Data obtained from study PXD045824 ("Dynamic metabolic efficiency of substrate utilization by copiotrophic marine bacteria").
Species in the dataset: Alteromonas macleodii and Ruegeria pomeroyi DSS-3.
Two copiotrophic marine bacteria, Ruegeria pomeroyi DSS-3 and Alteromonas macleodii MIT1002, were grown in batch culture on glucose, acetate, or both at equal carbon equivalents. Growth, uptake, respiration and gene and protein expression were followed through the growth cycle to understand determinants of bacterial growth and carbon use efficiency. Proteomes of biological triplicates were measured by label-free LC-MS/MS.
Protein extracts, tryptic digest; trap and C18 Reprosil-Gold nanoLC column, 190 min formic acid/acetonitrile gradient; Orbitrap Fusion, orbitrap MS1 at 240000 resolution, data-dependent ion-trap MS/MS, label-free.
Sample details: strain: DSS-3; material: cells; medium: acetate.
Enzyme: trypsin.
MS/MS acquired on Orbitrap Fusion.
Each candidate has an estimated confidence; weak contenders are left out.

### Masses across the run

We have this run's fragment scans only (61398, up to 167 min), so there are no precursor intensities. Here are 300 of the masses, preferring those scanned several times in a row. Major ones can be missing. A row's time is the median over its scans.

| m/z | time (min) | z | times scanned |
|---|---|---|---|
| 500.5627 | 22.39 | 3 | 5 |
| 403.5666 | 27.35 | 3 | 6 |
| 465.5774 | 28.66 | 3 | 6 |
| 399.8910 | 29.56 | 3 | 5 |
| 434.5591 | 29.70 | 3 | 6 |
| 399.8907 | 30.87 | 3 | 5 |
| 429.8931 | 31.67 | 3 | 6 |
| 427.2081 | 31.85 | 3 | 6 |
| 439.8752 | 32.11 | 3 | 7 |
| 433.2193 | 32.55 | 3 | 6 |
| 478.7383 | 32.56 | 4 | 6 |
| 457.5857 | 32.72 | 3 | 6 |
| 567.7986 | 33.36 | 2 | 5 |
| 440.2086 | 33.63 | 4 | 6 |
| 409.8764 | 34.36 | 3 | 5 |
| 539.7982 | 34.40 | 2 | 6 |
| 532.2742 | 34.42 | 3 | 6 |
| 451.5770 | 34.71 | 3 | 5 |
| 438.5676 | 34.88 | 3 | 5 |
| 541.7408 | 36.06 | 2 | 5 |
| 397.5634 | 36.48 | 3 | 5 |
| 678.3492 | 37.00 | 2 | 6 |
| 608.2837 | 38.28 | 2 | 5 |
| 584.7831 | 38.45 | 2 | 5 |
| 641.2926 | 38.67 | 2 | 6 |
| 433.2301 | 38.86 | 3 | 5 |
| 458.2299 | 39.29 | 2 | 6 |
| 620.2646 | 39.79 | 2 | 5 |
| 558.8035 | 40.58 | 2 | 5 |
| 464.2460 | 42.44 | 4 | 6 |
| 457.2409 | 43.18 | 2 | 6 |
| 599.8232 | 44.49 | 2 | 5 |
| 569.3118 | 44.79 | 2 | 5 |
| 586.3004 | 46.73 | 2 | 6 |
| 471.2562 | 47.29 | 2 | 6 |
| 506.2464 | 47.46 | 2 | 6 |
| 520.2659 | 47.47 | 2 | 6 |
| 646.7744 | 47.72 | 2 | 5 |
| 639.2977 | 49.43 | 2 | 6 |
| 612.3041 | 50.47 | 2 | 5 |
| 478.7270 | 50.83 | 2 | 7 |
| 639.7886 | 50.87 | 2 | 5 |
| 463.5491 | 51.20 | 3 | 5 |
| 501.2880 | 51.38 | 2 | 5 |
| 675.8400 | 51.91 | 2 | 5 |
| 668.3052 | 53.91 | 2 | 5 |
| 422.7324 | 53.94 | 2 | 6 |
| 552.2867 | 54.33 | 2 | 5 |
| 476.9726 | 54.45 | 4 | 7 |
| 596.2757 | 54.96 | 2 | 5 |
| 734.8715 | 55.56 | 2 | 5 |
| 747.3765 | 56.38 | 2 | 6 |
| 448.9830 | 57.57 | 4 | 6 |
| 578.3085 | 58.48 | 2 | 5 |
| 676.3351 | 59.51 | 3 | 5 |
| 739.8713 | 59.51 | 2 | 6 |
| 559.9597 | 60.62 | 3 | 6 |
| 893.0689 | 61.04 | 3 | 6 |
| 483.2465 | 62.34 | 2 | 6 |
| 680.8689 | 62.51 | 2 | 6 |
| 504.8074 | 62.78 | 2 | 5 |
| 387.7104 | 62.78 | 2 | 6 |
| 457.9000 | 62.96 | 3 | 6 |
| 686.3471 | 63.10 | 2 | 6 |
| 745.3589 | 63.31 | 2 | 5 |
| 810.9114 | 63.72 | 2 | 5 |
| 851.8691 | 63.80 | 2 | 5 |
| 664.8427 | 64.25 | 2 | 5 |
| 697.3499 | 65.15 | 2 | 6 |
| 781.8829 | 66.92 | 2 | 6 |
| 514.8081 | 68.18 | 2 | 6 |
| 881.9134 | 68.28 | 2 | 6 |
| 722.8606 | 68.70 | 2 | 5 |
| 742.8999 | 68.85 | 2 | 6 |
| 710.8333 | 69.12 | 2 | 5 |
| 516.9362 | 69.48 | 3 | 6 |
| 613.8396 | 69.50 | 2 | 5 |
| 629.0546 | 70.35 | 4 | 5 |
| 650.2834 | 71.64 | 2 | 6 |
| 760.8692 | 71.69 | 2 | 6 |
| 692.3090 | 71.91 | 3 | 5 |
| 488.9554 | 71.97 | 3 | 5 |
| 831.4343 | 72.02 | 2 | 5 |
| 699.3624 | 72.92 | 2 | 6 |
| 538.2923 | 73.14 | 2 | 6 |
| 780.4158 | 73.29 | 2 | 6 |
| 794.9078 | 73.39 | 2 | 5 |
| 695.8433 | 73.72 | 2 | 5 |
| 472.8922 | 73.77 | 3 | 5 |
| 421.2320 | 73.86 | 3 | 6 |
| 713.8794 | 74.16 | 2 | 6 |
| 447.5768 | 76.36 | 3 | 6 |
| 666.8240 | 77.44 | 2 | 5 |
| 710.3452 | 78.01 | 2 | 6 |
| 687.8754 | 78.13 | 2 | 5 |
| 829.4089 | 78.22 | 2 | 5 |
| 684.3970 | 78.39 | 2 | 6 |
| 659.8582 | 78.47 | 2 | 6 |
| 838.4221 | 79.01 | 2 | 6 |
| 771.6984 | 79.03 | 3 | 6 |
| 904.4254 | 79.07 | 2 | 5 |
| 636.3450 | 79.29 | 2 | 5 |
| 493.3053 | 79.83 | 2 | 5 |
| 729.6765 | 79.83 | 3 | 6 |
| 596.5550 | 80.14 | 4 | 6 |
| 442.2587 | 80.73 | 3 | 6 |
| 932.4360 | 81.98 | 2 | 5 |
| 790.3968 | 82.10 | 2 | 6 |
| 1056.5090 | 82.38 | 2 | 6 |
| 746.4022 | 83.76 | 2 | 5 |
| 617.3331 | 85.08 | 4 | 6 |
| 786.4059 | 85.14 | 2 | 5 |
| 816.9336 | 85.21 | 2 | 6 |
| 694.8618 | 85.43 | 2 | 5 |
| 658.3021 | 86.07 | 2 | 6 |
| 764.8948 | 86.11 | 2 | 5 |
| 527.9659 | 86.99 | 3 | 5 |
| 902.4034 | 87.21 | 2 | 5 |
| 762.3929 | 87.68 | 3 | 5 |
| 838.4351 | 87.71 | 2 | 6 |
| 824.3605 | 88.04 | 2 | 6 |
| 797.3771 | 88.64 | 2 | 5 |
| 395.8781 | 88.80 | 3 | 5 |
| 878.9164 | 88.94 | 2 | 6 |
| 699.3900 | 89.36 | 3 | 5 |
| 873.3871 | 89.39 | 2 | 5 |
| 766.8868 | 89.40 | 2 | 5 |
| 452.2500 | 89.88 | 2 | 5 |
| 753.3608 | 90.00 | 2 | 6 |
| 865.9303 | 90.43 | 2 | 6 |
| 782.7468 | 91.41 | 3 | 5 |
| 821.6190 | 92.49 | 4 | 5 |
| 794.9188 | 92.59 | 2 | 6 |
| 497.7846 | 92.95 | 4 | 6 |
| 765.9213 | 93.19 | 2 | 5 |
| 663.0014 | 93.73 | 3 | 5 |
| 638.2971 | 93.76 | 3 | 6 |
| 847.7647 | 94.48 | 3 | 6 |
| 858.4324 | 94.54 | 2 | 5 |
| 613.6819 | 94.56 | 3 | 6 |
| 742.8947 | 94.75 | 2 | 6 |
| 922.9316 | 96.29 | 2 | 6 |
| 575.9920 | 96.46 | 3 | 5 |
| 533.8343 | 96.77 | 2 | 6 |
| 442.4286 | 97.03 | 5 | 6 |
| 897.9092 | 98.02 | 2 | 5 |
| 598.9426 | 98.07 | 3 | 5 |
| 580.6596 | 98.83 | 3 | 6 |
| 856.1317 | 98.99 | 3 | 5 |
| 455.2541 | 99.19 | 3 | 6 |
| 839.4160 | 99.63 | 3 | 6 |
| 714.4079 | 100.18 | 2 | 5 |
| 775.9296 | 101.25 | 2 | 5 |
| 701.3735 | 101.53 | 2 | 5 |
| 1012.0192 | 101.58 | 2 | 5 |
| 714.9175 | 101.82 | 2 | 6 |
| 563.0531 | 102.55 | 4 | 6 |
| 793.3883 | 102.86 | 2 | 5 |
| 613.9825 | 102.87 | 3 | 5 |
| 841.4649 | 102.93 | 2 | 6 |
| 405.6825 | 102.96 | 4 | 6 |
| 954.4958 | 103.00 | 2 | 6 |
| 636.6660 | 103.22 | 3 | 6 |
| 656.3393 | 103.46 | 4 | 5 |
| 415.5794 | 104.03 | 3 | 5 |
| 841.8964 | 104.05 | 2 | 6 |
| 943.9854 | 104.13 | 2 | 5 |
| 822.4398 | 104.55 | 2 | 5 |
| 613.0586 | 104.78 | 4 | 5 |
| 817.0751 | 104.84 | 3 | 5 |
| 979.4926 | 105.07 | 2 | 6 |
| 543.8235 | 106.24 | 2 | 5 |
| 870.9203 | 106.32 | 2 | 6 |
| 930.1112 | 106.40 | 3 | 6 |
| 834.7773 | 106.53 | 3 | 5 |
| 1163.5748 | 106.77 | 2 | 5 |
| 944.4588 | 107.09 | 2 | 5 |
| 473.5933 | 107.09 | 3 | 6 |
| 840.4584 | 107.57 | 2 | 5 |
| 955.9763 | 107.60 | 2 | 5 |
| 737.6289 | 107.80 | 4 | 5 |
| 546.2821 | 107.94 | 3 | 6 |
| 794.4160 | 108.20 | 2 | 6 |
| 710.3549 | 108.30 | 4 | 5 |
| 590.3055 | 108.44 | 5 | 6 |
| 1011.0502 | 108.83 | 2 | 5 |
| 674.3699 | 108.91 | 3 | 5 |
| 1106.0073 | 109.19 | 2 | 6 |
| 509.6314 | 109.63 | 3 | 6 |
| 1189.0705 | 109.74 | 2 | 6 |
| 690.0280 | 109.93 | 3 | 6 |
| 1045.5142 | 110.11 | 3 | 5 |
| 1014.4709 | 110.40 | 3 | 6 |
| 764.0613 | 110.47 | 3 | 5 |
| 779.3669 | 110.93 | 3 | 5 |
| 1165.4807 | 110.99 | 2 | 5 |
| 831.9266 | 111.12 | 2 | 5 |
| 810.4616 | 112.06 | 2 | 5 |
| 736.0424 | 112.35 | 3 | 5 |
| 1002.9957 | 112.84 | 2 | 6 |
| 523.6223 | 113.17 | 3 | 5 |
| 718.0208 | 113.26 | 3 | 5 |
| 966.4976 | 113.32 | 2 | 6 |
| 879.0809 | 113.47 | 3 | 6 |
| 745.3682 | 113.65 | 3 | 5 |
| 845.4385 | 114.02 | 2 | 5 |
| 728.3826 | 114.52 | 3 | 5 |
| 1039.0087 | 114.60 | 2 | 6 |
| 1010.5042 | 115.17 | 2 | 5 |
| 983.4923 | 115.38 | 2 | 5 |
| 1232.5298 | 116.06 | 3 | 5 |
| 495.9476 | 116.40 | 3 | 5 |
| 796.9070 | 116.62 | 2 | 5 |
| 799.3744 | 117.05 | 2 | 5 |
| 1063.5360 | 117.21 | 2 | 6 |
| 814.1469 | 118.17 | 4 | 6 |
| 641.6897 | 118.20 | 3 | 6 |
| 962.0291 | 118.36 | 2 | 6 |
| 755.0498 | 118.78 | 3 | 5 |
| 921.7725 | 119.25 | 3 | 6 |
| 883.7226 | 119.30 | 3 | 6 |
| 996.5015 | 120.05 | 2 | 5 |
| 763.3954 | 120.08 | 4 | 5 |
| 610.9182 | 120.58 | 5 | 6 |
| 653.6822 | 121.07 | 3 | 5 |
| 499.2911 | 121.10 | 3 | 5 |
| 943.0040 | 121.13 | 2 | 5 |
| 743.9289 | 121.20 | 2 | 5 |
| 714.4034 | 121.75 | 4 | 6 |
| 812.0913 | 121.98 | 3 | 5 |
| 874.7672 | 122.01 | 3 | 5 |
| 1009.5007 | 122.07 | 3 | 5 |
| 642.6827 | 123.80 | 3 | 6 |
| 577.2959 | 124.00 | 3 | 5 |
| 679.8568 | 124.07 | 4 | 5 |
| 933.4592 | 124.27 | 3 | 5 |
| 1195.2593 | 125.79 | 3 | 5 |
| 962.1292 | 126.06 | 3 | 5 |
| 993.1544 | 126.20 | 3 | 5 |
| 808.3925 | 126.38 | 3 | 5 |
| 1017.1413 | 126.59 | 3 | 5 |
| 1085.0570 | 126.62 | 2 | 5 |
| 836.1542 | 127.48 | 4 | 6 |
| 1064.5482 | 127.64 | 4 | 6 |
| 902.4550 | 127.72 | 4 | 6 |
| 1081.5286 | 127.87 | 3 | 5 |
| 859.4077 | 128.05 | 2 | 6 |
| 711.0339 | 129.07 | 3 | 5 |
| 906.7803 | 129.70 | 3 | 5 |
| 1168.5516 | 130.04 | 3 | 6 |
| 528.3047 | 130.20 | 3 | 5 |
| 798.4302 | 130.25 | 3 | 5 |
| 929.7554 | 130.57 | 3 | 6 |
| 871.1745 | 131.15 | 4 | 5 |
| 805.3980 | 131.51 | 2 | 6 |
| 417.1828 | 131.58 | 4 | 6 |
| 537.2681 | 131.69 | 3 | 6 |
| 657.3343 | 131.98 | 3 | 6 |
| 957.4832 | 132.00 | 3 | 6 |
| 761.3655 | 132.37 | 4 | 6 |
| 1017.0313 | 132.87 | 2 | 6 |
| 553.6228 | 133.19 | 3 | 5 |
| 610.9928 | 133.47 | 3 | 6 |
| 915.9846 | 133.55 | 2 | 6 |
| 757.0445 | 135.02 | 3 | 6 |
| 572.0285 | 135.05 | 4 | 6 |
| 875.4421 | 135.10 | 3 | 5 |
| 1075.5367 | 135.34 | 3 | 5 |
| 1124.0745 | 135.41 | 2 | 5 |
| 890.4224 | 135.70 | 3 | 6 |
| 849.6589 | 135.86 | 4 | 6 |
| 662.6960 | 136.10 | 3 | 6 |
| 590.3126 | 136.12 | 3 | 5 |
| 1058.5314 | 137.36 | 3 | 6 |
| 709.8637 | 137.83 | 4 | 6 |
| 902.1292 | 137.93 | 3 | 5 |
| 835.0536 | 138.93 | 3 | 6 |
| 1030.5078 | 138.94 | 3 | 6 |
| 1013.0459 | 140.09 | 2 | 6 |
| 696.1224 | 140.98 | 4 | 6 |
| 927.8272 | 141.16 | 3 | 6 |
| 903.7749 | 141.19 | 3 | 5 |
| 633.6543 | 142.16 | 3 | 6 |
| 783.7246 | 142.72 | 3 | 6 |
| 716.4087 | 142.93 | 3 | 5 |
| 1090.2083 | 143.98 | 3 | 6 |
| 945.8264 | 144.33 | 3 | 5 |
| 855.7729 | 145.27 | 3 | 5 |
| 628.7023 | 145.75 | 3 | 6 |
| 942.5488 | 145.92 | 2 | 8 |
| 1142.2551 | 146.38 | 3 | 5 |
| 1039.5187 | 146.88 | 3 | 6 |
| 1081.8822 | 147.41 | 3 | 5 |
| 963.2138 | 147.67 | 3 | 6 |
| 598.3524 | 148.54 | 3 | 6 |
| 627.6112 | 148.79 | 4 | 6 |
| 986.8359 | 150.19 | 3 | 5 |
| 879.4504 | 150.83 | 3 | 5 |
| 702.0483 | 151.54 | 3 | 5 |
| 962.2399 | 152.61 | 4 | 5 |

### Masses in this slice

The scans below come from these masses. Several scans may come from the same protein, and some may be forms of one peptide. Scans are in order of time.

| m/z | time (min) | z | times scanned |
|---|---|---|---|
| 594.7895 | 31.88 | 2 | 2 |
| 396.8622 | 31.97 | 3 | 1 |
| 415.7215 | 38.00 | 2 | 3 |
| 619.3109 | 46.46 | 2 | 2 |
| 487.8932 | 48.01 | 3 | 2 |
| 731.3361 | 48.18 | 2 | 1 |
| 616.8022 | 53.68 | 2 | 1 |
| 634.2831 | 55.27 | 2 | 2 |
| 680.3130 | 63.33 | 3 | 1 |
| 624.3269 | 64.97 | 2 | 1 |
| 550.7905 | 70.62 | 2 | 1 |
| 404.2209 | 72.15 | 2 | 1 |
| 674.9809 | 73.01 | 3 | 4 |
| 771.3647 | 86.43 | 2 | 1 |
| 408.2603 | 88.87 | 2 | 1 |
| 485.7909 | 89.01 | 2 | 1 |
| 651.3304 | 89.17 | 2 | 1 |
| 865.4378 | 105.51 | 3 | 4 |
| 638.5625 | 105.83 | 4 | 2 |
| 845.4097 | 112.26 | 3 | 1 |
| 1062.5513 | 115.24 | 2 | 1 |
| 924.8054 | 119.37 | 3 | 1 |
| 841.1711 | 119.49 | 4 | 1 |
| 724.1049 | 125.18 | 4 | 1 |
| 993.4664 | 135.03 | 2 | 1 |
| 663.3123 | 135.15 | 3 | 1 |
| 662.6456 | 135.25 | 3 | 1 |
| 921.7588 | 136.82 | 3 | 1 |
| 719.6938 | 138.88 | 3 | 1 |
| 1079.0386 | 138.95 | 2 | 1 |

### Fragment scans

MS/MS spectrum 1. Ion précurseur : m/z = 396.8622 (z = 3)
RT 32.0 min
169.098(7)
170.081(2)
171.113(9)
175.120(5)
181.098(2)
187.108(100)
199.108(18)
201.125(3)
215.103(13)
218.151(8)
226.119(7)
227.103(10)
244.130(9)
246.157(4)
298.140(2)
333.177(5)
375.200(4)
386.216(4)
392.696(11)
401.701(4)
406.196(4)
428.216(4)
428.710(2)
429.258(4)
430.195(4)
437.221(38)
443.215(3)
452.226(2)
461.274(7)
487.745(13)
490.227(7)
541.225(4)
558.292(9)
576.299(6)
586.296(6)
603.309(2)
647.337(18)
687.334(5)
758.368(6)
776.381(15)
Sequences that fit:
#1 DVTPEADKDKA, very high, 99%
Peak annotations:
ion	m/z
a2	187.108
y8^2	437.221
int. TP	199.108
y6	647.337
y7	776.381
b2	215.103
y9^2	487.745
int. PE	227.103
int. TP-28	171.113
y5-18	558.292
int. DK	244.130
y2	218.151
y4	461.274
y5	576.299
y7-18	758.368
y3	333.177
int. ADKD	430.195
y8-18^2	428.216
y2-17	201.125
b3-18	298.140
b8^2	428.710
int. TP-18	181.098
Another precursor seems to contribute: RTQAEIDEAR (3+, m/z 396.87): y1 175.120, y2 246.157, y3 375.200, b3 386.216, y4 490.227, b5 586.296, y5 603.309

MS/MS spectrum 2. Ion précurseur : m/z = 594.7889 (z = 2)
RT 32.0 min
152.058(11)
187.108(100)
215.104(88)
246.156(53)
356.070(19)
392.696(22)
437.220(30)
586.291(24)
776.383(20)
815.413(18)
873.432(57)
Same neutral mass as scan 1, in a different charge state and at about the same time. Shared peaks include scan 1's b2, y7 and y8^2.
Sequences that fit:
#1 DVTPEADKDKA, high, 90%
Peak annotations:
ion	m/z
a2	187.108
b2	215.104
y8	873.432
y8^2	437.220
y7	776.383

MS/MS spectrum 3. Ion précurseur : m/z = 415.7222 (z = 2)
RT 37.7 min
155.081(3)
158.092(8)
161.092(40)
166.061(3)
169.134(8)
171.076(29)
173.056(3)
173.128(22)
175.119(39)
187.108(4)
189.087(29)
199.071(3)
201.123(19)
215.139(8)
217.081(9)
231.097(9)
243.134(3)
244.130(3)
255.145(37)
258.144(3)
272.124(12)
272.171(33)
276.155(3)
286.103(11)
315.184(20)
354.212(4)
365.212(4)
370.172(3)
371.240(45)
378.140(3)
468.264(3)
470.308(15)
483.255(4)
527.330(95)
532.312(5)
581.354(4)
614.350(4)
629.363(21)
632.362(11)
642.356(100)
Sequences that fit:
#1 STDGVVPR, very high, 99%
Peak annotations:
ion	m/z
y6	642.356
y5	527.330
y3	371.240
a2	161.092
y1	175.119
y2-17	255.145
y2	272.171
b2-18	171.076
b2	189.087
y4	470.308
int. DGV	272.124
b3-18	286.103
int. TD	217.081
y1-17	158.092
y3-17	354.212
int. DG	173.056
int. TD-18	199.071

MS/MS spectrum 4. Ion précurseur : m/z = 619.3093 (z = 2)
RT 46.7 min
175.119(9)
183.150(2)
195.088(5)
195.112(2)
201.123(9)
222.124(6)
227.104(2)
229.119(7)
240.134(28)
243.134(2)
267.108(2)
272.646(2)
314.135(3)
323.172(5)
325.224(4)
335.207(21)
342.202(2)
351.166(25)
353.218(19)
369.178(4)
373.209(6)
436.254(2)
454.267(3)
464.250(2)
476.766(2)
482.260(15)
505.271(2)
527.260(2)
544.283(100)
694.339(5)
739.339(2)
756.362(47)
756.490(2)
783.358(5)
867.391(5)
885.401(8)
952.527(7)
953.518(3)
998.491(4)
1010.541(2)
Sequences that fit:
#1 (pyro)-QKIEPDPSNAR, very high, 99%
Peak annotations:
ion	m/z
y5	544.283
y7	756.362
b2	240.134
b3-18	335.207
b3	353.218
b4	482.260
y1	175.119
y8	885.401
b2-18	222.124
y8-18	867.391
b6	694.339
a3	325.224
y9	998.491
a4	454.267
y5-17	527.260
b4-18	464.250
y5^2	272.646
int. IE	243.134
int. EP	227.104
y7-17	739.339

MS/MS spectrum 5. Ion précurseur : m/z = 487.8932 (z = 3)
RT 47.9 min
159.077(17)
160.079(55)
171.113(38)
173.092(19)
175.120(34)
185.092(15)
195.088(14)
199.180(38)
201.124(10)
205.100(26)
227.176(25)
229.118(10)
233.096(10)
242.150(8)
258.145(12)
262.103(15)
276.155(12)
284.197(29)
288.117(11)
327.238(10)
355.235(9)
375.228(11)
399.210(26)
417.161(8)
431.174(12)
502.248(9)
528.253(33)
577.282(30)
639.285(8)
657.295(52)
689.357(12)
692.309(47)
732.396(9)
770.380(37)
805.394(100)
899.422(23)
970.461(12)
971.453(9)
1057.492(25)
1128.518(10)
Sequences that fit:
#1 MTTASAEIEESHR, very high, 99%
Peak annotations:
ion	m/z
y5	657.295
y6	770.380
y1	175.120
y4	528.253
y3	399.210
a2	205.100
y9	1057.492
y7	899.422
y8	970.461
int. SAE	288.117
b2	233.096
y5-18	639.285
Another precursor seems to contribute: AVLDSDVEK (2+, m/z 488.25): b2 171.113, y2 276.155, b3 284.197, y5 577.282, y6 692.309, y7 805.394

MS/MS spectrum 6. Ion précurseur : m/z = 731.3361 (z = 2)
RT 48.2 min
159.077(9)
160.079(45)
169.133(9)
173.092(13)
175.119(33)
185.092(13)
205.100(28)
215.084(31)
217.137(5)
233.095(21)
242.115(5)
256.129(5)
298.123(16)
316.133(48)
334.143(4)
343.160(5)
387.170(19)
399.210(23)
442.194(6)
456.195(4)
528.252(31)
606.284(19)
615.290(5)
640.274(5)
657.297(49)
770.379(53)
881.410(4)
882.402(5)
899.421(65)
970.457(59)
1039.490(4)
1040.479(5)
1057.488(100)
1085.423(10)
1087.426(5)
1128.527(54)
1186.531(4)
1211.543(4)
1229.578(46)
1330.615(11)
The same neutral mass as scan 5, at another charge and at about the same time. The peaks in common include scan 5's y1, y3, y4, y5, y6, y7, y8 and y9.
Sequences that fit:
#1 MTTASAEIEESHR, very high, 99%
Peak annotations:
ion	m/z
y9	1057.488
y7	899.421
y8	970.457
y10	1128.527
y6	770.379
y5	657.297
b3-18	316.133
y11	1229.578
y1	175.119
y4	528.252
b2-18	215.084
a2	205.100
y3	399.210
b2	233.095
y11-18^2	606.284
b4-18	387.170
int. TA	173.092
y12	1330.615
int. AS	159.077
y7-17	882.402
y5-17	640.274
y11^2	615.290
y7-18	881.410
b3	334.143

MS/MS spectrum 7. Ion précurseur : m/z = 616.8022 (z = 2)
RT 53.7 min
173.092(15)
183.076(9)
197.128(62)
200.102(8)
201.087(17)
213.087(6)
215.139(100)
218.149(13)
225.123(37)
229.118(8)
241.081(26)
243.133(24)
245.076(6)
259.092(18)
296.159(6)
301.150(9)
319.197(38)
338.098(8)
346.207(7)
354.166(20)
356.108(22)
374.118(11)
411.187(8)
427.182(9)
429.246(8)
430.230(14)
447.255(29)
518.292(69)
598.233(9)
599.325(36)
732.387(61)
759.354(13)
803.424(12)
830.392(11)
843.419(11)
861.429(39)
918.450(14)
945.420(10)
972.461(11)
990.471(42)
Sequences that fit:
#1 ELEEDVAQTAK, very high, 99%
Peak annotations:
ion	m/z
a2	215.139
y5	518.292
y7	732.387
y9	990.471
y8	861.429
y3	319.197
b2-18	225.123
y4	447.255
int. EE-18	241.081
b2	243.133
int. EED-18	356.108
b3-18	354.166
int. EE	259.092
int. TA	173.092
y4-17	430.230
y2	218.149
int. EED	374.118
y9-18	972.461
y8-18	843.419
int. AQT	301.150
b5-18	598.233
int. AQ	200.102
y4-18	429.246
int. ED	245.076

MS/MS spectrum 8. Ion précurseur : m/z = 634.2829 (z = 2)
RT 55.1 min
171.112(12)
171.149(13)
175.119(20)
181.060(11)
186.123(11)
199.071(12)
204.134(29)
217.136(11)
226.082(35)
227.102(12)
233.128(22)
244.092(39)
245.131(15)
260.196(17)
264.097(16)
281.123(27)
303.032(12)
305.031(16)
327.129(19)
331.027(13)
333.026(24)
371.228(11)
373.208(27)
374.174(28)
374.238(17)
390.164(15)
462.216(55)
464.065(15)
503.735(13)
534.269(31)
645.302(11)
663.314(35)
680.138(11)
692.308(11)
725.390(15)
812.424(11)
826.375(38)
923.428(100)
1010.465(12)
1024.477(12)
Sequences that fit:
#1 ENTPYEC(cam)GLGK, very high, 99%
Peak annotations:
ion	m/z
y8	923.428
y8^2	462.216
b2	244.092
y7	826.375
y6	663.314
b2-18	226.082
y5	534.269
y2	204.134
b3-18	327.129
y4	374.238
int. PYE	390.164
y9-18^2	503.735
y9	1024.477
int. GL	171.112
y6-18	645.302
y2-18	186.123

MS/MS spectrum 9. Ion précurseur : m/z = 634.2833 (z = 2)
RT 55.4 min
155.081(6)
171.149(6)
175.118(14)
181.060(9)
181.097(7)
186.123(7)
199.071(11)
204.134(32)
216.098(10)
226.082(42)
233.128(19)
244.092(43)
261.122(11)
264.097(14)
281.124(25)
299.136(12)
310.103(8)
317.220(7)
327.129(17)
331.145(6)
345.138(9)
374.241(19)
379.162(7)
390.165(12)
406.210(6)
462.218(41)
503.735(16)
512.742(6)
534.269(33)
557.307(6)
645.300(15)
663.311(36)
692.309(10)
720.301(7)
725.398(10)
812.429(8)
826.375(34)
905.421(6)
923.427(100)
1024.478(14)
Same precursor as scan 8 and at about the same time. Recurring here: scan 8's y2, y4, y5, y6, y7, y8, y8^2 and y9.
Sequences that fit:
#1 ENTPYEC(cam)GLGK, very high, 99%
Peak annotations:
ion	m/z
y8	923.427
b2	244.092
b2-18	226.082
y8^2	462.218
y6	663.311
y7	826.375
y5	534.269
y2	204.134
y4	374.241
int. PY-28	233.128
b3-18	327.129
y9-18^2	503.735
y6-18	645.300
y9	1024.478
int. PYE	390.165
int. PY	261.122
a2	216.098
b3	345.138
y2-18	186.123
int. PYEC(cam)GL	720.301
y3	317.220
y8-18	905.421
int. C(cam)GL	331.145
y9^2	512.742

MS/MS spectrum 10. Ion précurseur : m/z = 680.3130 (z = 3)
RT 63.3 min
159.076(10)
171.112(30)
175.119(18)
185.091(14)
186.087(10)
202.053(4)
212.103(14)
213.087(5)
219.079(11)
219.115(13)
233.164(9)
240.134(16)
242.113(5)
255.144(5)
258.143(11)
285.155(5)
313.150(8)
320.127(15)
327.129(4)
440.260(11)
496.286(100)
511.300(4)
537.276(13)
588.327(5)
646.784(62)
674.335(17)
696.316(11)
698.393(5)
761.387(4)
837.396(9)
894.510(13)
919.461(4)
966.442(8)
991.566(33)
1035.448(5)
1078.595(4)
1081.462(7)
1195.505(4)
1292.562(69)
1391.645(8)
Sequences that fit:
#1 VASATAM(ox)VPNDEYHSQFR, very high, 99%
Peak annotations:
ion	m/z
y10	1292.562
y10^2	646.784
b2	171.112
y1	175.119
y5	674.335
b3-18	240.134
int. TAM(ox)	320.127
int. PN	212.103
y4	537.276
int. AM(ox)	219.079
b3	258.143
y11^2	696.316
int. AS	159.076
y6	837.396
y7	966.442
y8	1081.462
int. PND	327.129
y9	1195.505
Another precursor seems to contribute: ANPSPPVGPALGQR (2+, m/z 680.87): b2 186.087, y7 698.393, y9 894.510, y10 991.566, y11 1078.595

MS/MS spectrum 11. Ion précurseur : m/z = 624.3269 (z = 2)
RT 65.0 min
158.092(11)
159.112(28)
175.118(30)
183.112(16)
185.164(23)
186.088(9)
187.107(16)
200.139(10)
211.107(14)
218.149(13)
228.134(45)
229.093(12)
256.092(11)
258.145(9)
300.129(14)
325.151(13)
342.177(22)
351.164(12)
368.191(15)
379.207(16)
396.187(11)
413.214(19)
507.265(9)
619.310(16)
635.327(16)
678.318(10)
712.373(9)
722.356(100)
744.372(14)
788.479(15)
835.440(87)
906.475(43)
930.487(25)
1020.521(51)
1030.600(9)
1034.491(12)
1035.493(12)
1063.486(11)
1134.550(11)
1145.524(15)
Sequences that fit:
#1 LNNALSQQGFR, very high, 99%
Peak annotations:
ion	m/z
y6	722.356
y7	835.440
y9	1020.521
b2	228.134
y8	906.475
y1	175.118
b3	342.177
b4	413.214
y5	635.327
y3	379.207
b2-17	211.107
int. NNA	300.129
b3-17	325.151
int. NN	229.093
y10	1134.550
b4-17	396.187
y1-17	158.092
a2	200.139
y4	507.265
int. NA	186.088

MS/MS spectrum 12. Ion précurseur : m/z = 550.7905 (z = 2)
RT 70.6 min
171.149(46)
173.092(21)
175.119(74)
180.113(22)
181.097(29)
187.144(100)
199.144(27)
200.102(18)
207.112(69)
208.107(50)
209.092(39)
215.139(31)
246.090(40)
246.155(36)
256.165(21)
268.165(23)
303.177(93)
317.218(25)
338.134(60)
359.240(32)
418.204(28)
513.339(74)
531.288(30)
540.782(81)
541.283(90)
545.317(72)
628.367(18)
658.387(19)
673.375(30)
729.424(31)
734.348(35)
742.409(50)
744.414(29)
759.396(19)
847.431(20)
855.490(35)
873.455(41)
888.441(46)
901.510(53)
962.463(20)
Sequences that fit:
#1 GGMLNDPVAVK, high, 90%
Peak annotations:
ion	m/z
y5	513.339
y7	742.409
b3	246.090
y8	855.490
y3	317.218
y6	628.367
Another precursor seems to contribute: QPEAQWLAR (2+, m/z 549.79): y1 175.119, y2 246.155, y3 359.240, y4 545.317, y5 673.375, y6 744.414, y7 873.455

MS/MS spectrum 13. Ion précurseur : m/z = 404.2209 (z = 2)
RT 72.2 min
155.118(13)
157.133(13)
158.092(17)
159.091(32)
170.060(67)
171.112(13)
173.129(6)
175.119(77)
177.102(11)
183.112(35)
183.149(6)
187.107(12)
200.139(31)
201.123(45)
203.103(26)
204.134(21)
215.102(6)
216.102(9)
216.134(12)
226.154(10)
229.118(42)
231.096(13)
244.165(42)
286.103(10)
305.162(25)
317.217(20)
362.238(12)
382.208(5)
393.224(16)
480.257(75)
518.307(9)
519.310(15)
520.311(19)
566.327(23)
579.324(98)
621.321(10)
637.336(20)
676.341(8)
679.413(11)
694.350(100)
Sequences that fit:
#1 IDVSAFR, high, 90%
#2 LDVSAFR, very low, 5%
Mass alone cannot separate the I and L versions.
Peak annotations (first sequence):
ion	m/z
y6	694.350
y5	579.324
y1	175.119
y4	480.257
a2	201.123
b2	229.118
y2-17	305.162
y1-17	158.092
y3	393.224
int. VS	187.107
y6-18	676.341
int. DV	215.102

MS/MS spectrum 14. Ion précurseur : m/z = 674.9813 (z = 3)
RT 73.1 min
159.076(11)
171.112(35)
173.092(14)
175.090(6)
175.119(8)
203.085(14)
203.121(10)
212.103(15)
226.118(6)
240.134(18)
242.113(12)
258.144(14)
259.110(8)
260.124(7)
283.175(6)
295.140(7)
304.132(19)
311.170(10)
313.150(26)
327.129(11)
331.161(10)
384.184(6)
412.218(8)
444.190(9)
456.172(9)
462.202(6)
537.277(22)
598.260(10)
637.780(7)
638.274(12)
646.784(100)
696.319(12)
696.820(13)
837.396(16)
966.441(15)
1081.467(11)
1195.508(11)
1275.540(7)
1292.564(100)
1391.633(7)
Compared with scan 10, the neutral mass is about 16.00 Da lighter. Recurring here: scan 10's y4, y6, y7, y8, y9, y10, y10^2 and y11^2.
Sequences that fit:
#1 VASATAMVPNDEYHSQFR, very high, 99%
Peak annotations:
ion	m/z
y10	1292.564
y10^2	646.784
b2	171.112
y4	537.277
int. TAM	304.132
b3-18	240.134
y6	837.396
y7	966.441
int. PN	212.103
int. AM	203.085
b3	258.144
int. AT	173.092
y11^2 M+1	696.820
y11^2	696.319
y10-17^2	638.274
int. SAT-18	242.113
y8	1081.467
int. PND	327.129
int. AS	159.076
y9	1195.508
y9^2	598.260
b4-18	311.170
int. ASAT	331.161
int. PNDE	456.172
y1	175.119
b5-18	412.218
y11	1391.633
int. SAT	260.124
y10-17	1275.540
y10-18^2	637.780
int. AM-28	175.090

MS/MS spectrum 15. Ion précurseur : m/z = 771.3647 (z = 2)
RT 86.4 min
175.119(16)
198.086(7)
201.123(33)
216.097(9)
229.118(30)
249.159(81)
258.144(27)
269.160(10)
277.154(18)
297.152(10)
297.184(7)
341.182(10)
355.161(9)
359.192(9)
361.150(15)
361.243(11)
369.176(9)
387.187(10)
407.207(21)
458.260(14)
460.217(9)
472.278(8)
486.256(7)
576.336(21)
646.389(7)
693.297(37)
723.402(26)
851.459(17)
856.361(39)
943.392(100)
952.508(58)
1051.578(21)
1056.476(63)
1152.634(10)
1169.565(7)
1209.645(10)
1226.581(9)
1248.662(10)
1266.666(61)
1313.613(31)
Sequences that fit:
#1 VESGLLSYGNDMTR, very high, 99%
Peak annotations:
ion	m/z
y8	943.392
y9	1056.476
y7	856.361
y6	693.297
a2	201.123
y12	1313.613
b2	229.118
int. SGL	258.144
y3	407.207
y1	175.119
a5	458.260
int. ESGL	387.187
y11	1226.581
b4-18	355.161
y10	1169.565
b5	486.256
Another precursor seems to contribute: LYGGTVTQFSQTIK (2+, m/z 771.91): b2 277.154, y3 361.243, y5 576.336, y6 723.402, y7 851.459, y8 952.508, y9 1051.578, y11 1209.645, y12 1266.666

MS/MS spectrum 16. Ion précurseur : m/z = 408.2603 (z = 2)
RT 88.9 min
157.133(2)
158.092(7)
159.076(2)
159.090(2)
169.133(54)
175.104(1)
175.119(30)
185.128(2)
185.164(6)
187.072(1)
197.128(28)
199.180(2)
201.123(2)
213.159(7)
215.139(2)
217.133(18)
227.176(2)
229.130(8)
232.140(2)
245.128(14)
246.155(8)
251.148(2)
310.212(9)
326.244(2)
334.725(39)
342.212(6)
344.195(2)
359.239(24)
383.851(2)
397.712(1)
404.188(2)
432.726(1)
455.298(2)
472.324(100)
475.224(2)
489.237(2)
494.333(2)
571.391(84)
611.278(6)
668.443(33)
Sequences that fit:
#1 FPVLLAR, very high, 99%
Peak annotations:
ion	m/z
y4	472.324
y5	571.391
int. PV-28	169.133
y6^2	334.725
y6	668.443
y1	175.119
int. PV	197.128
y3	359.239
a2	217.133
b2	245.128
int. PVL	310.212
y2-17	229.130
y2	246.155
int. VL	213.159
y1-17	158.092
int. VL-28	185.164
y3-17	342.212
int. LA-28	157.133
int. LL-28	199.180
y4-17	455.298
int. LA	185.128
int. LL	227.176
int. PVLLA	494.333
int. VLL	326.244
b3	344.195

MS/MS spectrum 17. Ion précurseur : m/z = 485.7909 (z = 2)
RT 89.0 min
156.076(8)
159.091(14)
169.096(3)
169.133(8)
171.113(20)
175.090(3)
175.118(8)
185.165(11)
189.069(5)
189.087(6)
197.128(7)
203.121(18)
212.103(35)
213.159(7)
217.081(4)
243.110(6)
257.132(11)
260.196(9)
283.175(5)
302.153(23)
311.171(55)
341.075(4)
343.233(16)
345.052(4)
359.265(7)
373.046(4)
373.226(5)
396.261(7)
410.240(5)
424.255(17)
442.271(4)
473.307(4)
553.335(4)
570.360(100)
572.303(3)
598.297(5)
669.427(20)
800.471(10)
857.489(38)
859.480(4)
Sequences that fit:
#1 LGMVPNVLK, very high, 99%
Peak annotations:
ion	m/z
y5	570.360
int. VPN	311.171
y8	857.489
int. PN	212.103
b3	302.153
b2	171.113
y6	669.427
int. PNVL	424.255
int. VL-28	185.165
y7	800.471
y2	260.196
int. VP-28	169.133
y3	359.265
int. VL	213.159
int. VP	197.128
int. GM	189.069
int. VPNV	410.240
y4	473.307
y5-17	553.335

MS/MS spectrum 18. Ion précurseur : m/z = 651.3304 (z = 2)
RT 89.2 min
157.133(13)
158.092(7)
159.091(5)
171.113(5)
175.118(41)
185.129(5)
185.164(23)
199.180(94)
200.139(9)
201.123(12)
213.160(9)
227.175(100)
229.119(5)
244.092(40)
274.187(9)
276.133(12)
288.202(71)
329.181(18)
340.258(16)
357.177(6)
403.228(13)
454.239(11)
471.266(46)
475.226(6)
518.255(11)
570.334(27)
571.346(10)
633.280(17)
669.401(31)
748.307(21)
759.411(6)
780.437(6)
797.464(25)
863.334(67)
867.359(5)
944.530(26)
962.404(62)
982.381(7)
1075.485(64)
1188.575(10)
Sequences that fit:
#1 ILLVDDDDDLR, very high, 99%
Peak annotations:
ion	m/z
b2	227.175
a2	199.180
y2	288.202
y7	863.334
y9	1075.485
y8	962.404
y1	175.118
int. LV-28	185.164
y6	748.307
y5	633.280
b3	340.258
y3	403.228
int. DL-28	201.123
y4	518.255
y10	1188.575
int. LV	213.160
y1-17	158.092
int. DL	229.119
Another precursor seems to contribute: AGDIFQVVPAQR (2+, m/z 650.85): b3 244.092, b4 357.177, y4 471.266, y5 570.334, y6 669.401, y7 797.464, y8 944.530

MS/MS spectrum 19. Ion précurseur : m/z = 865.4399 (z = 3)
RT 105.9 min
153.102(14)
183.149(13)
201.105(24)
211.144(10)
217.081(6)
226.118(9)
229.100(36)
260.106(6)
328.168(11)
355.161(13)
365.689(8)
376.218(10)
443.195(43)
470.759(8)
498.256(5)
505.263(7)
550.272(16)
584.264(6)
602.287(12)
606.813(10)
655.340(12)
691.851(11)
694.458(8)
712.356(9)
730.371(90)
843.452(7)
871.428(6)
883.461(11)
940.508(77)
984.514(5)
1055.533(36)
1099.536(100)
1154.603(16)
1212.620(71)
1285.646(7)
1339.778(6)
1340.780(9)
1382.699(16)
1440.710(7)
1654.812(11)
Sequences that fit:
#1 TDQTRPTALDLPMVDPLPQETQK, very high, 99%
Peak annotations:
ion	m/z
b10	1099.536
y6	730.371
y8	940.508
b11	1212.620
int. PMVD	443.195
int. PM	229.100
y9	1055.533
int. PM-28	201.105
y12	1382.699
y10	1154.603
b10^2	550.272
int. LP-28	183.149
int. PQE	355.161
b12^2	655.340
b5	602.287
b15	1654.812
int. PMV	328.168
y12^2	691.851
b11^2	606.813
int. LP	211.144
y3	376.218
y6-18	712.356
int. PQ	226.118
y6^2	365.689
y8^2	470.759
y7	843.452
b13	1440.710
y4	505.263
y11	1285.646
b8	871.428
int. PQETQ	584.264
b2	217.081
int. PTALD	498.256
b9	984.514

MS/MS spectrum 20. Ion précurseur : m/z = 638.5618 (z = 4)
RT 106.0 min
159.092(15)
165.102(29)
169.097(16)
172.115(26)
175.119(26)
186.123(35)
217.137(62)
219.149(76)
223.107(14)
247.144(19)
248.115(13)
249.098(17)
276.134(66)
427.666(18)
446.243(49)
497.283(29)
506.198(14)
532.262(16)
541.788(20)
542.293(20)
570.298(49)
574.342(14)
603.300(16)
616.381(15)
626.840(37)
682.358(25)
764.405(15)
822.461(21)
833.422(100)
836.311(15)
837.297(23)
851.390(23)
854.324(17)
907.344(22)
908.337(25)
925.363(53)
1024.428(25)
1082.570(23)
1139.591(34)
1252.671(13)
Sequences that fit:
#1 QHEQSEDAVFQLGPYTFKPAMK, high, 90%
Peak annotations:
ion	m/z
int. VF-28	219.149
int. FQ	276.134
b8	925.363
y10^2	570.298
y4	446.243
y11^2	626.840
y10	1139.591
b8-17	908.337
b9	1024.428
y12-17^2	682.358
b7-17	837.297
y9	1082.570
b8-18	907.344
y7	822.461
y9^2 M+1	542.293
y9^2	541.788
int. VF	247.144
b7^2	427.666
b7	854.324
b2-17	249.098
int. PA	169.097
y13^2	764.405
b7-18	836.311
y5	574.342
b4-17	506.198
y11	1252.671
b2-18	248.115

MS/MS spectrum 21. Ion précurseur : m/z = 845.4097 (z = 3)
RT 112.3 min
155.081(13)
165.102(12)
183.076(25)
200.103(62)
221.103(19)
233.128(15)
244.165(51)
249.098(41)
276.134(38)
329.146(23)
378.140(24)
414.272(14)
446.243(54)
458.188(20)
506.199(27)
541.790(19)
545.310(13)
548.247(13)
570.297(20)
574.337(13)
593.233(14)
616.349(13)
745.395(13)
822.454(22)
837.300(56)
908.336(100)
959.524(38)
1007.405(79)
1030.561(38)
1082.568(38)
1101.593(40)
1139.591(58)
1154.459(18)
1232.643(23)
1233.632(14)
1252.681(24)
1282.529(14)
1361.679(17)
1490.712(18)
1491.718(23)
Relative to scan 20, this peptide measures about 17.01 Da lighter. The peaks in common include that scan's y4, y5, y7, y9, y9^2, y10, y10^2 and y11. Moved by the same mass: scan 20's b7 to 837.300, b8 to 908.336, b9 to 1007.405.
Sequences that fit:
#1 (pyro)-QHEQSEDAVFQLGPYTFKPAMK, high, 90%
Peak annotations:
ion	m/z
b8	908.336
b9	1007.405
y10	1139.591
b7	837.300
y4	446.243
b2	249.098
int. FQ	276.134
y9	1082.568
b4	506.199
y11	1252.681
b3	378.140
y7	822.454
y10^2	570.297
y9^2	541.790
a2	221.103
b11	1282.529
b5	593.233
int. GP	155.081
y5	574.337

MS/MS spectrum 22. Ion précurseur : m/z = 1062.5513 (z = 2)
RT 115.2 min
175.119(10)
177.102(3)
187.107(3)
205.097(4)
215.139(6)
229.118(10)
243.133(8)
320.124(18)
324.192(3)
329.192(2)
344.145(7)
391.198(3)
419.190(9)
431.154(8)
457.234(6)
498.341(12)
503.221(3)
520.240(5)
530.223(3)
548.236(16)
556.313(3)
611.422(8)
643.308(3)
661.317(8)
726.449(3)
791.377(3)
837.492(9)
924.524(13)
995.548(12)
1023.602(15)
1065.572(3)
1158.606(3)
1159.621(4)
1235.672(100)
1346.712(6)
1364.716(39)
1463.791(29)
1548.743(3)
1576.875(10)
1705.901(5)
Sequences that fit:
#1 GFDVEIVEPDVSPLAVQGPR, very high, 99%
Peak annotations:
ion	m/z
y12	1235.672
y13	1364.716
y14	1463.791
b3	320.124
b5	548.236
y10	1023.602
y9	924.524
int. VE	229.118
y1	175.119
y15	1576.875
y8	837.492
b4	419.190
b6	661.317
int. EI	243.133
int. DVE	344.145
y13-18	1346.712
int. EI-28	215.139
y16	1705.901
a5	520.240
b2	205.097
b5-18	530.223
int. VS	187.107
a4	391.198
a2	177.102
b6-18	643.308
y5	556.313
y3	329.192

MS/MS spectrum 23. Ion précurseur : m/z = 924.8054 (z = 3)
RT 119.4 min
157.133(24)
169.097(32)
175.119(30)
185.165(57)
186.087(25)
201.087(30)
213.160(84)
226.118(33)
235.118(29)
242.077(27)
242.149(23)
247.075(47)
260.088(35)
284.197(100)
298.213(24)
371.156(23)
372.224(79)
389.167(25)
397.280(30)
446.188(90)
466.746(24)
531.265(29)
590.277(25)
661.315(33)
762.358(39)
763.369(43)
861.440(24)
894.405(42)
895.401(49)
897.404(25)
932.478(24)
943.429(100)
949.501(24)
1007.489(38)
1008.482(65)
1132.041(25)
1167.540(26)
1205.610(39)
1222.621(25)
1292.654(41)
Sequences that fit:
#1 HPLSTDPIAEQVANIQLPDRWPTGD selected as M+2, high, 85%
Peak annotations:
ion	m/z
y8	943.429
b10^2	531.265
b2	235.118
y10-17	1167.540
y4	389.167
b8	861.440
b9^2	466.746
b9	932.478
y4-18	371.156

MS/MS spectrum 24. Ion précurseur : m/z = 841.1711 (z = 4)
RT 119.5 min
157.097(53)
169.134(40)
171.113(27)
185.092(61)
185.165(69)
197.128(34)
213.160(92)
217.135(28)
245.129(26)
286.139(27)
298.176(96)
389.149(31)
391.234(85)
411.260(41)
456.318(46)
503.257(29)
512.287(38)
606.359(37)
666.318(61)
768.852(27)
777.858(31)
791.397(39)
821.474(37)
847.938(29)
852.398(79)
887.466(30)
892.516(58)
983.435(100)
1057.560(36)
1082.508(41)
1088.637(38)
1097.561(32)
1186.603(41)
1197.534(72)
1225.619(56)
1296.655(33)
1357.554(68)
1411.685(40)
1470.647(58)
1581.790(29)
Sequences that fit:
#1 SPIIMLTGHDSDADTILGLDAGANDYVSKPFK, high, 90%
Peak annotations:
ion	m/z
b3	298.176
y3	391.234
b2	185.092
y11	1225.619
a2	157.097
b4	411.260
y13	1411.685
y15^2	791.397
y5	606.359
y12	1296.655
y9	1097.561
b15^2	777.858
y15	1581.790
y16^2	847.938
int. GLD	286.139
b15-18^2	768.852

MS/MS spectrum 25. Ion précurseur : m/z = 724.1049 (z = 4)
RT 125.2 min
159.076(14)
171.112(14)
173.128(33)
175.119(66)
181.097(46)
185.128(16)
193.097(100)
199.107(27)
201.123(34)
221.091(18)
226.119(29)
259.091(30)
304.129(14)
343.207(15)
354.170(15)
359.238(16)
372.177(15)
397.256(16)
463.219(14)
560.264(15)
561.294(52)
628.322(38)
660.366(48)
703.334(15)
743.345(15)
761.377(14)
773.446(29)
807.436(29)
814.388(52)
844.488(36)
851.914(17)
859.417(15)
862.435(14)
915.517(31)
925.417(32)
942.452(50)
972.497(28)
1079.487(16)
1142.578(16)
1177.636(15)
Sequences that fit:
#1 GYTVYNHMLLPTVFDSLQADC(cam)AHLK, high, 90%
Peak annotations:
ion	m/z
a2	193.097
y7	814.388
y8	942.452
y5	628.322
y8-17	925.417
b2	221.091
b9	1079.487
y10	1142.578
y3	397.256
y6	743.345
y6^2	372.177
y8-17^2	463.219
b3-18	304.129
Another precursor seems to contribute: EEIVEDLAAGPQAALVSDLAR (3+, m/z 723.05): y1 175.119, b2 259.091, y3 359.238, y5 561.294, y6 660.366, y7 773.446, y8 844.488, y9 915.517

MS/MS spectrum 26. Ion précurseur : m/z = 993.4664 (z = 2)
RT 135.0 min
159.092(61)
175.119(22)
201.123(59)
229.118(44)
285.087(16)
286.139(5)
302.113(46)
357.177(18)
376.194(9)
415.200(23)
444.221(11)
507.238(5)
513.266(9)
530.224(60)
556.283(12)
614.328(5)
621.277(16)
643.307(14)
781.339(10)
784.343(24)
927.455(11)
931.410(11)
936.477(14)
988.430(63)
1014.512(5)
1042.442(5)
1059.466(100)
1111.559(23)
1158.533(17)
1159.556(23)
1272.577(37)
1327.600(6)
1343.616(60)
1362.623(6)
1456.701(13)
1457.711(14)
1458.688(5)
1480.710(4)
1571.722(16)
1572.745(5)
Sequences that fit:
#1 DIWDIANVAGFYNMSNR, high, 90%
Peak annotations:
ion	m/z
y9	1059.466
y8	988.430
imm. W	159.092
y12	1343.616
b4	530.224
a2	201.123
int. WD	302.113
b2	229.118
y11	1272.577
y6	784.343
b3	415.200
y1	175.119
y10	1158.533
y5	621.277
y14	1571.722
y13 M+1	1457.711
b5	643.307
y13	1456.701
b8	927.455
y7	931.410
y3	376.194
y4	507.238
y9-17	1042.442

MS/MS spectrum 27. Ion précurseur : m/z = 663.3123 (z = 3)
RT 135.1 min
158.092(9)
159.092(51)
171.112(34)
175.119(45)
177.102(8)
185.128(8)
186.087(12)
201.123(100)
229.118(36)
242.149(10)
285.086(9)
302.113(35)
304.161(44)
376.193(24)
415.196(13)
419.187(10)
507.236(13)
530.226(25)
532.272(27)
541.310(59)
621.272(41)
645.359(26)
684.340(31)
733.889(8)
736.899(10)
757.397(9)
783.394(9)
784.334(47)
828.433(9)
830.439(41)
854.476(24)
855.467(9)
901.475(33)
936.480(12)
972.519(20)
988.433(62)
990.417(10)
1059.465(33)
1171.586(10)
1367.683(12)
Sequences that fit:
#1 DIWDIANVAGFYNMSNR selected as M+2, very high, 98%
Peak annotations:
ion	m/z
a2	201.123
y8	988.433
imm. W	159.092
y6	784.334
y1	175.119
y5	621.272
b2	229.118
int. WD	302.113
int. VA	171.112
y9	1059.465
b4	530.226
y3	376.193
b3	415.196
y4	507.236
int. AN	186.087
y1-17	158.092
int. IA	185.128

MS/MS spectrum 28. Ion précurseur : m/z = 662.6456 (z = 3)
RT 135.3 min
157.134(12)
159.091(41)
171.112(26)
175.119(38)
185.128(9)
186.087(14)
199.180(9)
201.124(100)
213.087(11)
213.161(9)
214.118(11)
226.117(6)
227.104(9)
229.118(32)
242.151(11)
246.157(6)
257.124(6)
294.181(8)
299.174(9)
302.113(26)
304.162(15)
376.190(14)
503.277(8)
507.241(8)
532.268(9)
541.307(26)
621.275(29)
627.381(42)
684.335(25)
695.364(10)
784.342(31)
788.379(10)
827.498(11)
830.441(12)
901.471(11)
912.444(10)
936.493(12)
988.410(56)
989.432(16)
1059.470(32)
Same neutral mass as scan 26, at another charge and at about the same time. Shared peaks include that scan's b2, y1, y3, y4, y5, y6 and y9.
Sequences that fit:
#1 DIWDIANVAGFYNMSNR, high, 90%
Peak annotations:
ion	m/z
a2	201.124
imm. W	159.091
y1	175.119
b2	229.118
y9	1059.470
y6	784.342
y5	621.275
int. VA	171.112
int. WD	302.113
y3	376.190
int. AN	186.087
int. IA-28	157.134
int. NV	214.118
int. IA	185.128
y4	507.241

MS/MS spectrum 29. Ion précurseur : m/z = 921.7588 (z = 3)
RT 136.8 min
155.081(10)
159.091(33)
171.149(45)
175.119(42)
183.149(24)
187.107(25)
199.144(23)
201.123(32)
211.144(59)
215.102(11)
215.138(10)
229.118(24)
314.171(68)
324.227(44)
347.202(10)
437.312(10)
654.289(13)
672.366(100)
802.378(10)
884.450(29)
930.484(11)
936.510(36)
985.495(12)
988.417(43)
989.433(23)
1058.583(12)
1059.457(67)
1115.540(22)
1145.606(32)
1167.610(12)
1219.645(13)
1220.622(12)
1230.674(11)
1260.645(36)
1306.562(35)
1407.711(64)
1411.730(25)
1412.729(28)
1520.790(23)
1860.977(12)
Sequences that fit:
#1 DVGFSDRDIWDIANVAGFYNMSNR selected as M+1, low, 60%
Peak annotations:
ion	m/z
y9	1059.457
y8	988.417
y1	175.119
b11	1306.562
imm. W	159.091
a2	187.107
b2	215.102

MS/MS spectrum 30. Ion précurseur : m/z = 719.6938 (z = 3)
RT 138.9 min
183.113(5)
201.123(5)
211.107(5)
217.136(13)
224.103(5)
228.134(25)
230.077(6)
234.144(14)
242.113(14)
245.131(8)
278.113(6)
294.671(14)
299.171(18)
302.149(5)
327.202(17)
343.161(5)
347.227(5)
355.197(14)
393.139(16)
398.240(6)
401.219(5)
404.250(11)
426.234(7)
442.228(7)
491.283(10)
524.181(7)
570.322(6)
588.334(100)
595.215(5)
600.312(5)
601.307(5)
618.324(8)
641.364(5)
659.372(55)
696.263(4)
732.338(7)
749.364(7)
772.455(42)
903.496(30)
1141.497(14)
Sequences that fit:
#1 LNAFTAMYNDLMLAPSGLSK, very high, 99%
Peak annotations:
ion	m/z
y6	588.334
y7	659.372
y8	772.455
y9	903.496
b2	228.134
b3	299.171
int. YND	393.139
y6^2	294.671
int. PSG	242.113
int. PSGL	355.197
b10	1141.497
y2	234.144
int. LM-28	217.136
y4	404.250
y5	491.283
b6	618.324
int. LM	245.131
int. MYND	524.181
b7	749.364
int. PSGLS	442.228
b7-17	732.338
y6-18	570.322
int. ND	230.077
int. YN	278.113
b6-18	600.312
int. PSG-18	224.103
int. LS-18	183.113
int. LS	201.123
int. NDL	343.161
b2-17	211.107
y7-18	641.364
y3	347.227

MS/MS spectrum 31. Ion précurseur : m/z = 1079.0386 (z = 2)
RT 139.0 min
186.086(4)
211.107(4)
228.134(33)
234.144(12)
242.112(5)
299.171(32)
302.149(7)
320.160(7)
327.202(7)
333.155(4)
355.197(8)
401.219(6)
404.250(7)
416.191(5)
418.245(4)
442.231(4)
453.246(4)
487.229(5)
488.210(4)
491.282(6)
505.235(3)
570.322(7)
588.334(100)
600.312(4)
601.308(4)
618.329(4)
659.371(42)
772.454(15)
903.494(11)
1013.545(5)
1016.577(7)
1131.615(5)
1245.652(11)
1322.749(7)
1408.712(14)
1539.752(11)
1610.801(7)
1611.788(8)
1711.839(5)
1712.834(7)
The same neutral mass as scan 30, in a different charge state and at about the same time. Recurring here: that scan's b6, y2, y4, y5, y6, y7, y8 and y9.
Sequences that fit:
#1 LNAFTAMYNDLMLAPSGLSK, very high, 99%
Peak annotations:
ion	m/z
y6	588.334
y7	659.371
b2	228.134
b3	299.171
y8	772.454
y13	1408.712
y2	234.144
y9	903.494
y12	1245.652
y14	1539.752
int. PSGL	355.197
y16 M+1	1712.834
int. AFT-18	302.149
int. AFT	320.160
y10	1016.577
y6-18	570.322
y15	1610.801
y4	404.250
y5	491.282
y16	1711.839
y11	1131.615
int. PSG	242.112
int. NAF	333.155
int. PSGLS	442.231
int. NA	186.086
b2-17	211.107
b6-18	600.312
b6	618.329

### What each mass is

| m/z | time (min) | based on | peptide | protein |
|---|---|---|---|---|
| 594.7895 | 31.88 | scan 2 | DVTPEADKDKA | tatA |
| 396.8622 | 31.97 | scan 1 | DVTPEADKDKA | tatA |
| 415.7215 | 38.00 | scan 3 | STDGVVPR | DNA-binding response regulator (Q5LMY6) |
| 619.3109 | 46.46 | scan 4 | (pyro)-QKIEPDPSNAR | DNA-binding response regulator (Q5LMY6) |
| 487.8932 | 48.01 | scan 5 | MTTASAEIEESHR | Alkylhydroperoxidase AhpD family core domain protein (Q5LM06) |
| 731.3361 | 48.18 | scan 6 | MTTASAEIEESHR | Alkylhydroperoxidase AhpD family core domain protein (Q5LM06) |
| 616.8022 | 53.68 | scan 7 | ELEEDVAQTAK | tatA |
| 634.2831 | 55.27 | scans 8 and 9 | ENTPYEC(cam)GLGK | dmdA |
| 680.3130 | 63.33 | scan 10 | VASATAM(ox)VPNDEYHSQFR | Alkylhydroperoxidase AhpD family core domain protein (Q5LM06) |
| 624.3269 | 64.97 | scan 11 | LNNALSQQGFR | bpt |
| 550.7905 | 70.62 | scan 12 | GGMLNDPVAVK | dmdA |
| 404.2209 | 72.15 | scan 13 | IDVSAFR | bpt |
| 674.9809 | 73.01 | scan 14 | VASATAMVPNDEYHSQFR | Alkylhydroperoxidase AhpD family core domain protein (Q5LM06) |
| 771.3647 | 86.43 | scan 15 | VESGLLSYGNDMTR | dmdA |
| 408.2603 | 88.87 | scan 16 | FPVLLAR | DNA-binding response regulator (Q5LMY6) |
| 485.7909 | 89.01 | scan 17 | LGMVPNVLK | Alkylhydroperoxidase AhpD family core domain protein (Q5LM06) |
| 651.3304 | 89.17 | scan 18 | ILLVDDDDDLR | DNA-binding response regulator (Q5LMY6) |
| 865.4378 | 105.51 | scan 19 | TDQTRPTALDLPMVDPLPQETQK | Alkylhydroperoxidase AhpD family core domain protein (Q5LM06) |
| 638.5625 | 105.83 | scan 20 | QHEQSEDAVFQLGPYTFKPAMK | DNA-binding response regulator (Q5LMY6) |
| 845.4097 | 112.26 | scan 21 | (pyro)-QHEQSEDAVFQLGPYTFKPAMK | DNA-binding response regulator (Q5LMY6) |
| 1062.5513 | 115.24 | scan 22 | GFDVEIVEPDVSPLAVQGPR | dmdA |
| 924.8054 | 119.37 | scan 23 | HPLSTDPIAEQVANIQLPDRWPTGD selected as M+2 | bpt |
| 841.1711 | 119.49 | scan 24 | SPIIMLTGHDSDADTILGLDAGANDYVSKPFK | DNA-binding response regulator (Q5LMY6) |
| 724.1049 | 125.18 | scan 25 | GYTVYNHMLLPTVFDSLQADC(cam)AHLK | dmdA |
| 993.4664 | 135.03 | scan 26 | DIWDIANVAGFYNMSNR | Alkylhydroperoxidase AhpD family core domain protein (Q5LM06) |
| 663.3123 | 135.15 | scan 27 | DIWDIANVAGFYNMSNR selected as M+2 | Alkylhydroperoxidase AhpD family core domain protein (Q5LM06) |
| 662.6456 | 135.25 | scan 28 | DIWDIANVAGFYNMSNR | Alkylhydroperoxidase AhpD family core domain protein (Q5LM06) |
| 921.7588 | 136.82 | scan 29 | DVGFSDRDIWDIANVAGFYNMSNR selected as M+1 (uncertain) | Alkylhydroperoxidase AhpD family core domain protein (Q5LM06), if the peptide is right |
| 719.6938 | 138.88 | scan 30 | LNAFTAMYNDLMLAPSGLSK | Alkylhydroperoxidase AhpD family core domain protein (Q5LM06) |
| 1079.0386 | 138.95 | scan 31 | LNAFTAMYNDLMLAPSGLSK | Alkylhydroperoxidase AhpD family core domain protein (Q5LM06) |

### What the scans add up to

- Scans 1, 2 and 7: 2 peptides of Sec-independent protein translocase protein TatA (tatA, Q5LQ13). These scans cover residues 50-71 of its 71 residues.
- Scans 3, 4, 16, 18, 20, 21 and 24: 6 peptides of DNA-binding response regulator (SPO3426, Q5LMY6). These scans cover residues 7-17, 78-116, 123-144, 170-177 and 205-215 of its 228 residues.
- Scans 5, 6, 10, 14, 17, 19, 26, 27, 28, 30 and 31: 6 peptides of Alkylhydroperoxidase AhpD family core domain protein (SPO3757, Q5LM06). These scans cover residues 2-24, 33-41, 50-69, 132-144 and 156-190 of its 190 residues. Scan 29 may belong here too.
- Scans 8, 9, 12, 15, 22 and 25: 5 peptides of Dimethylsulfoniopropionate demethylase DmdA (dmdA, Q5LS57). These scans cover residues 26-50, 101-111, 138-157 and 238-262 of its 364 residues.
- Scans 11, 13 and 23: 3 peptides of Aspartate/glutamate leucyltransferase (bpt, Q5LQC3). These scans cover residues 42-52, 74-80 and 249-273 of its 273 residues.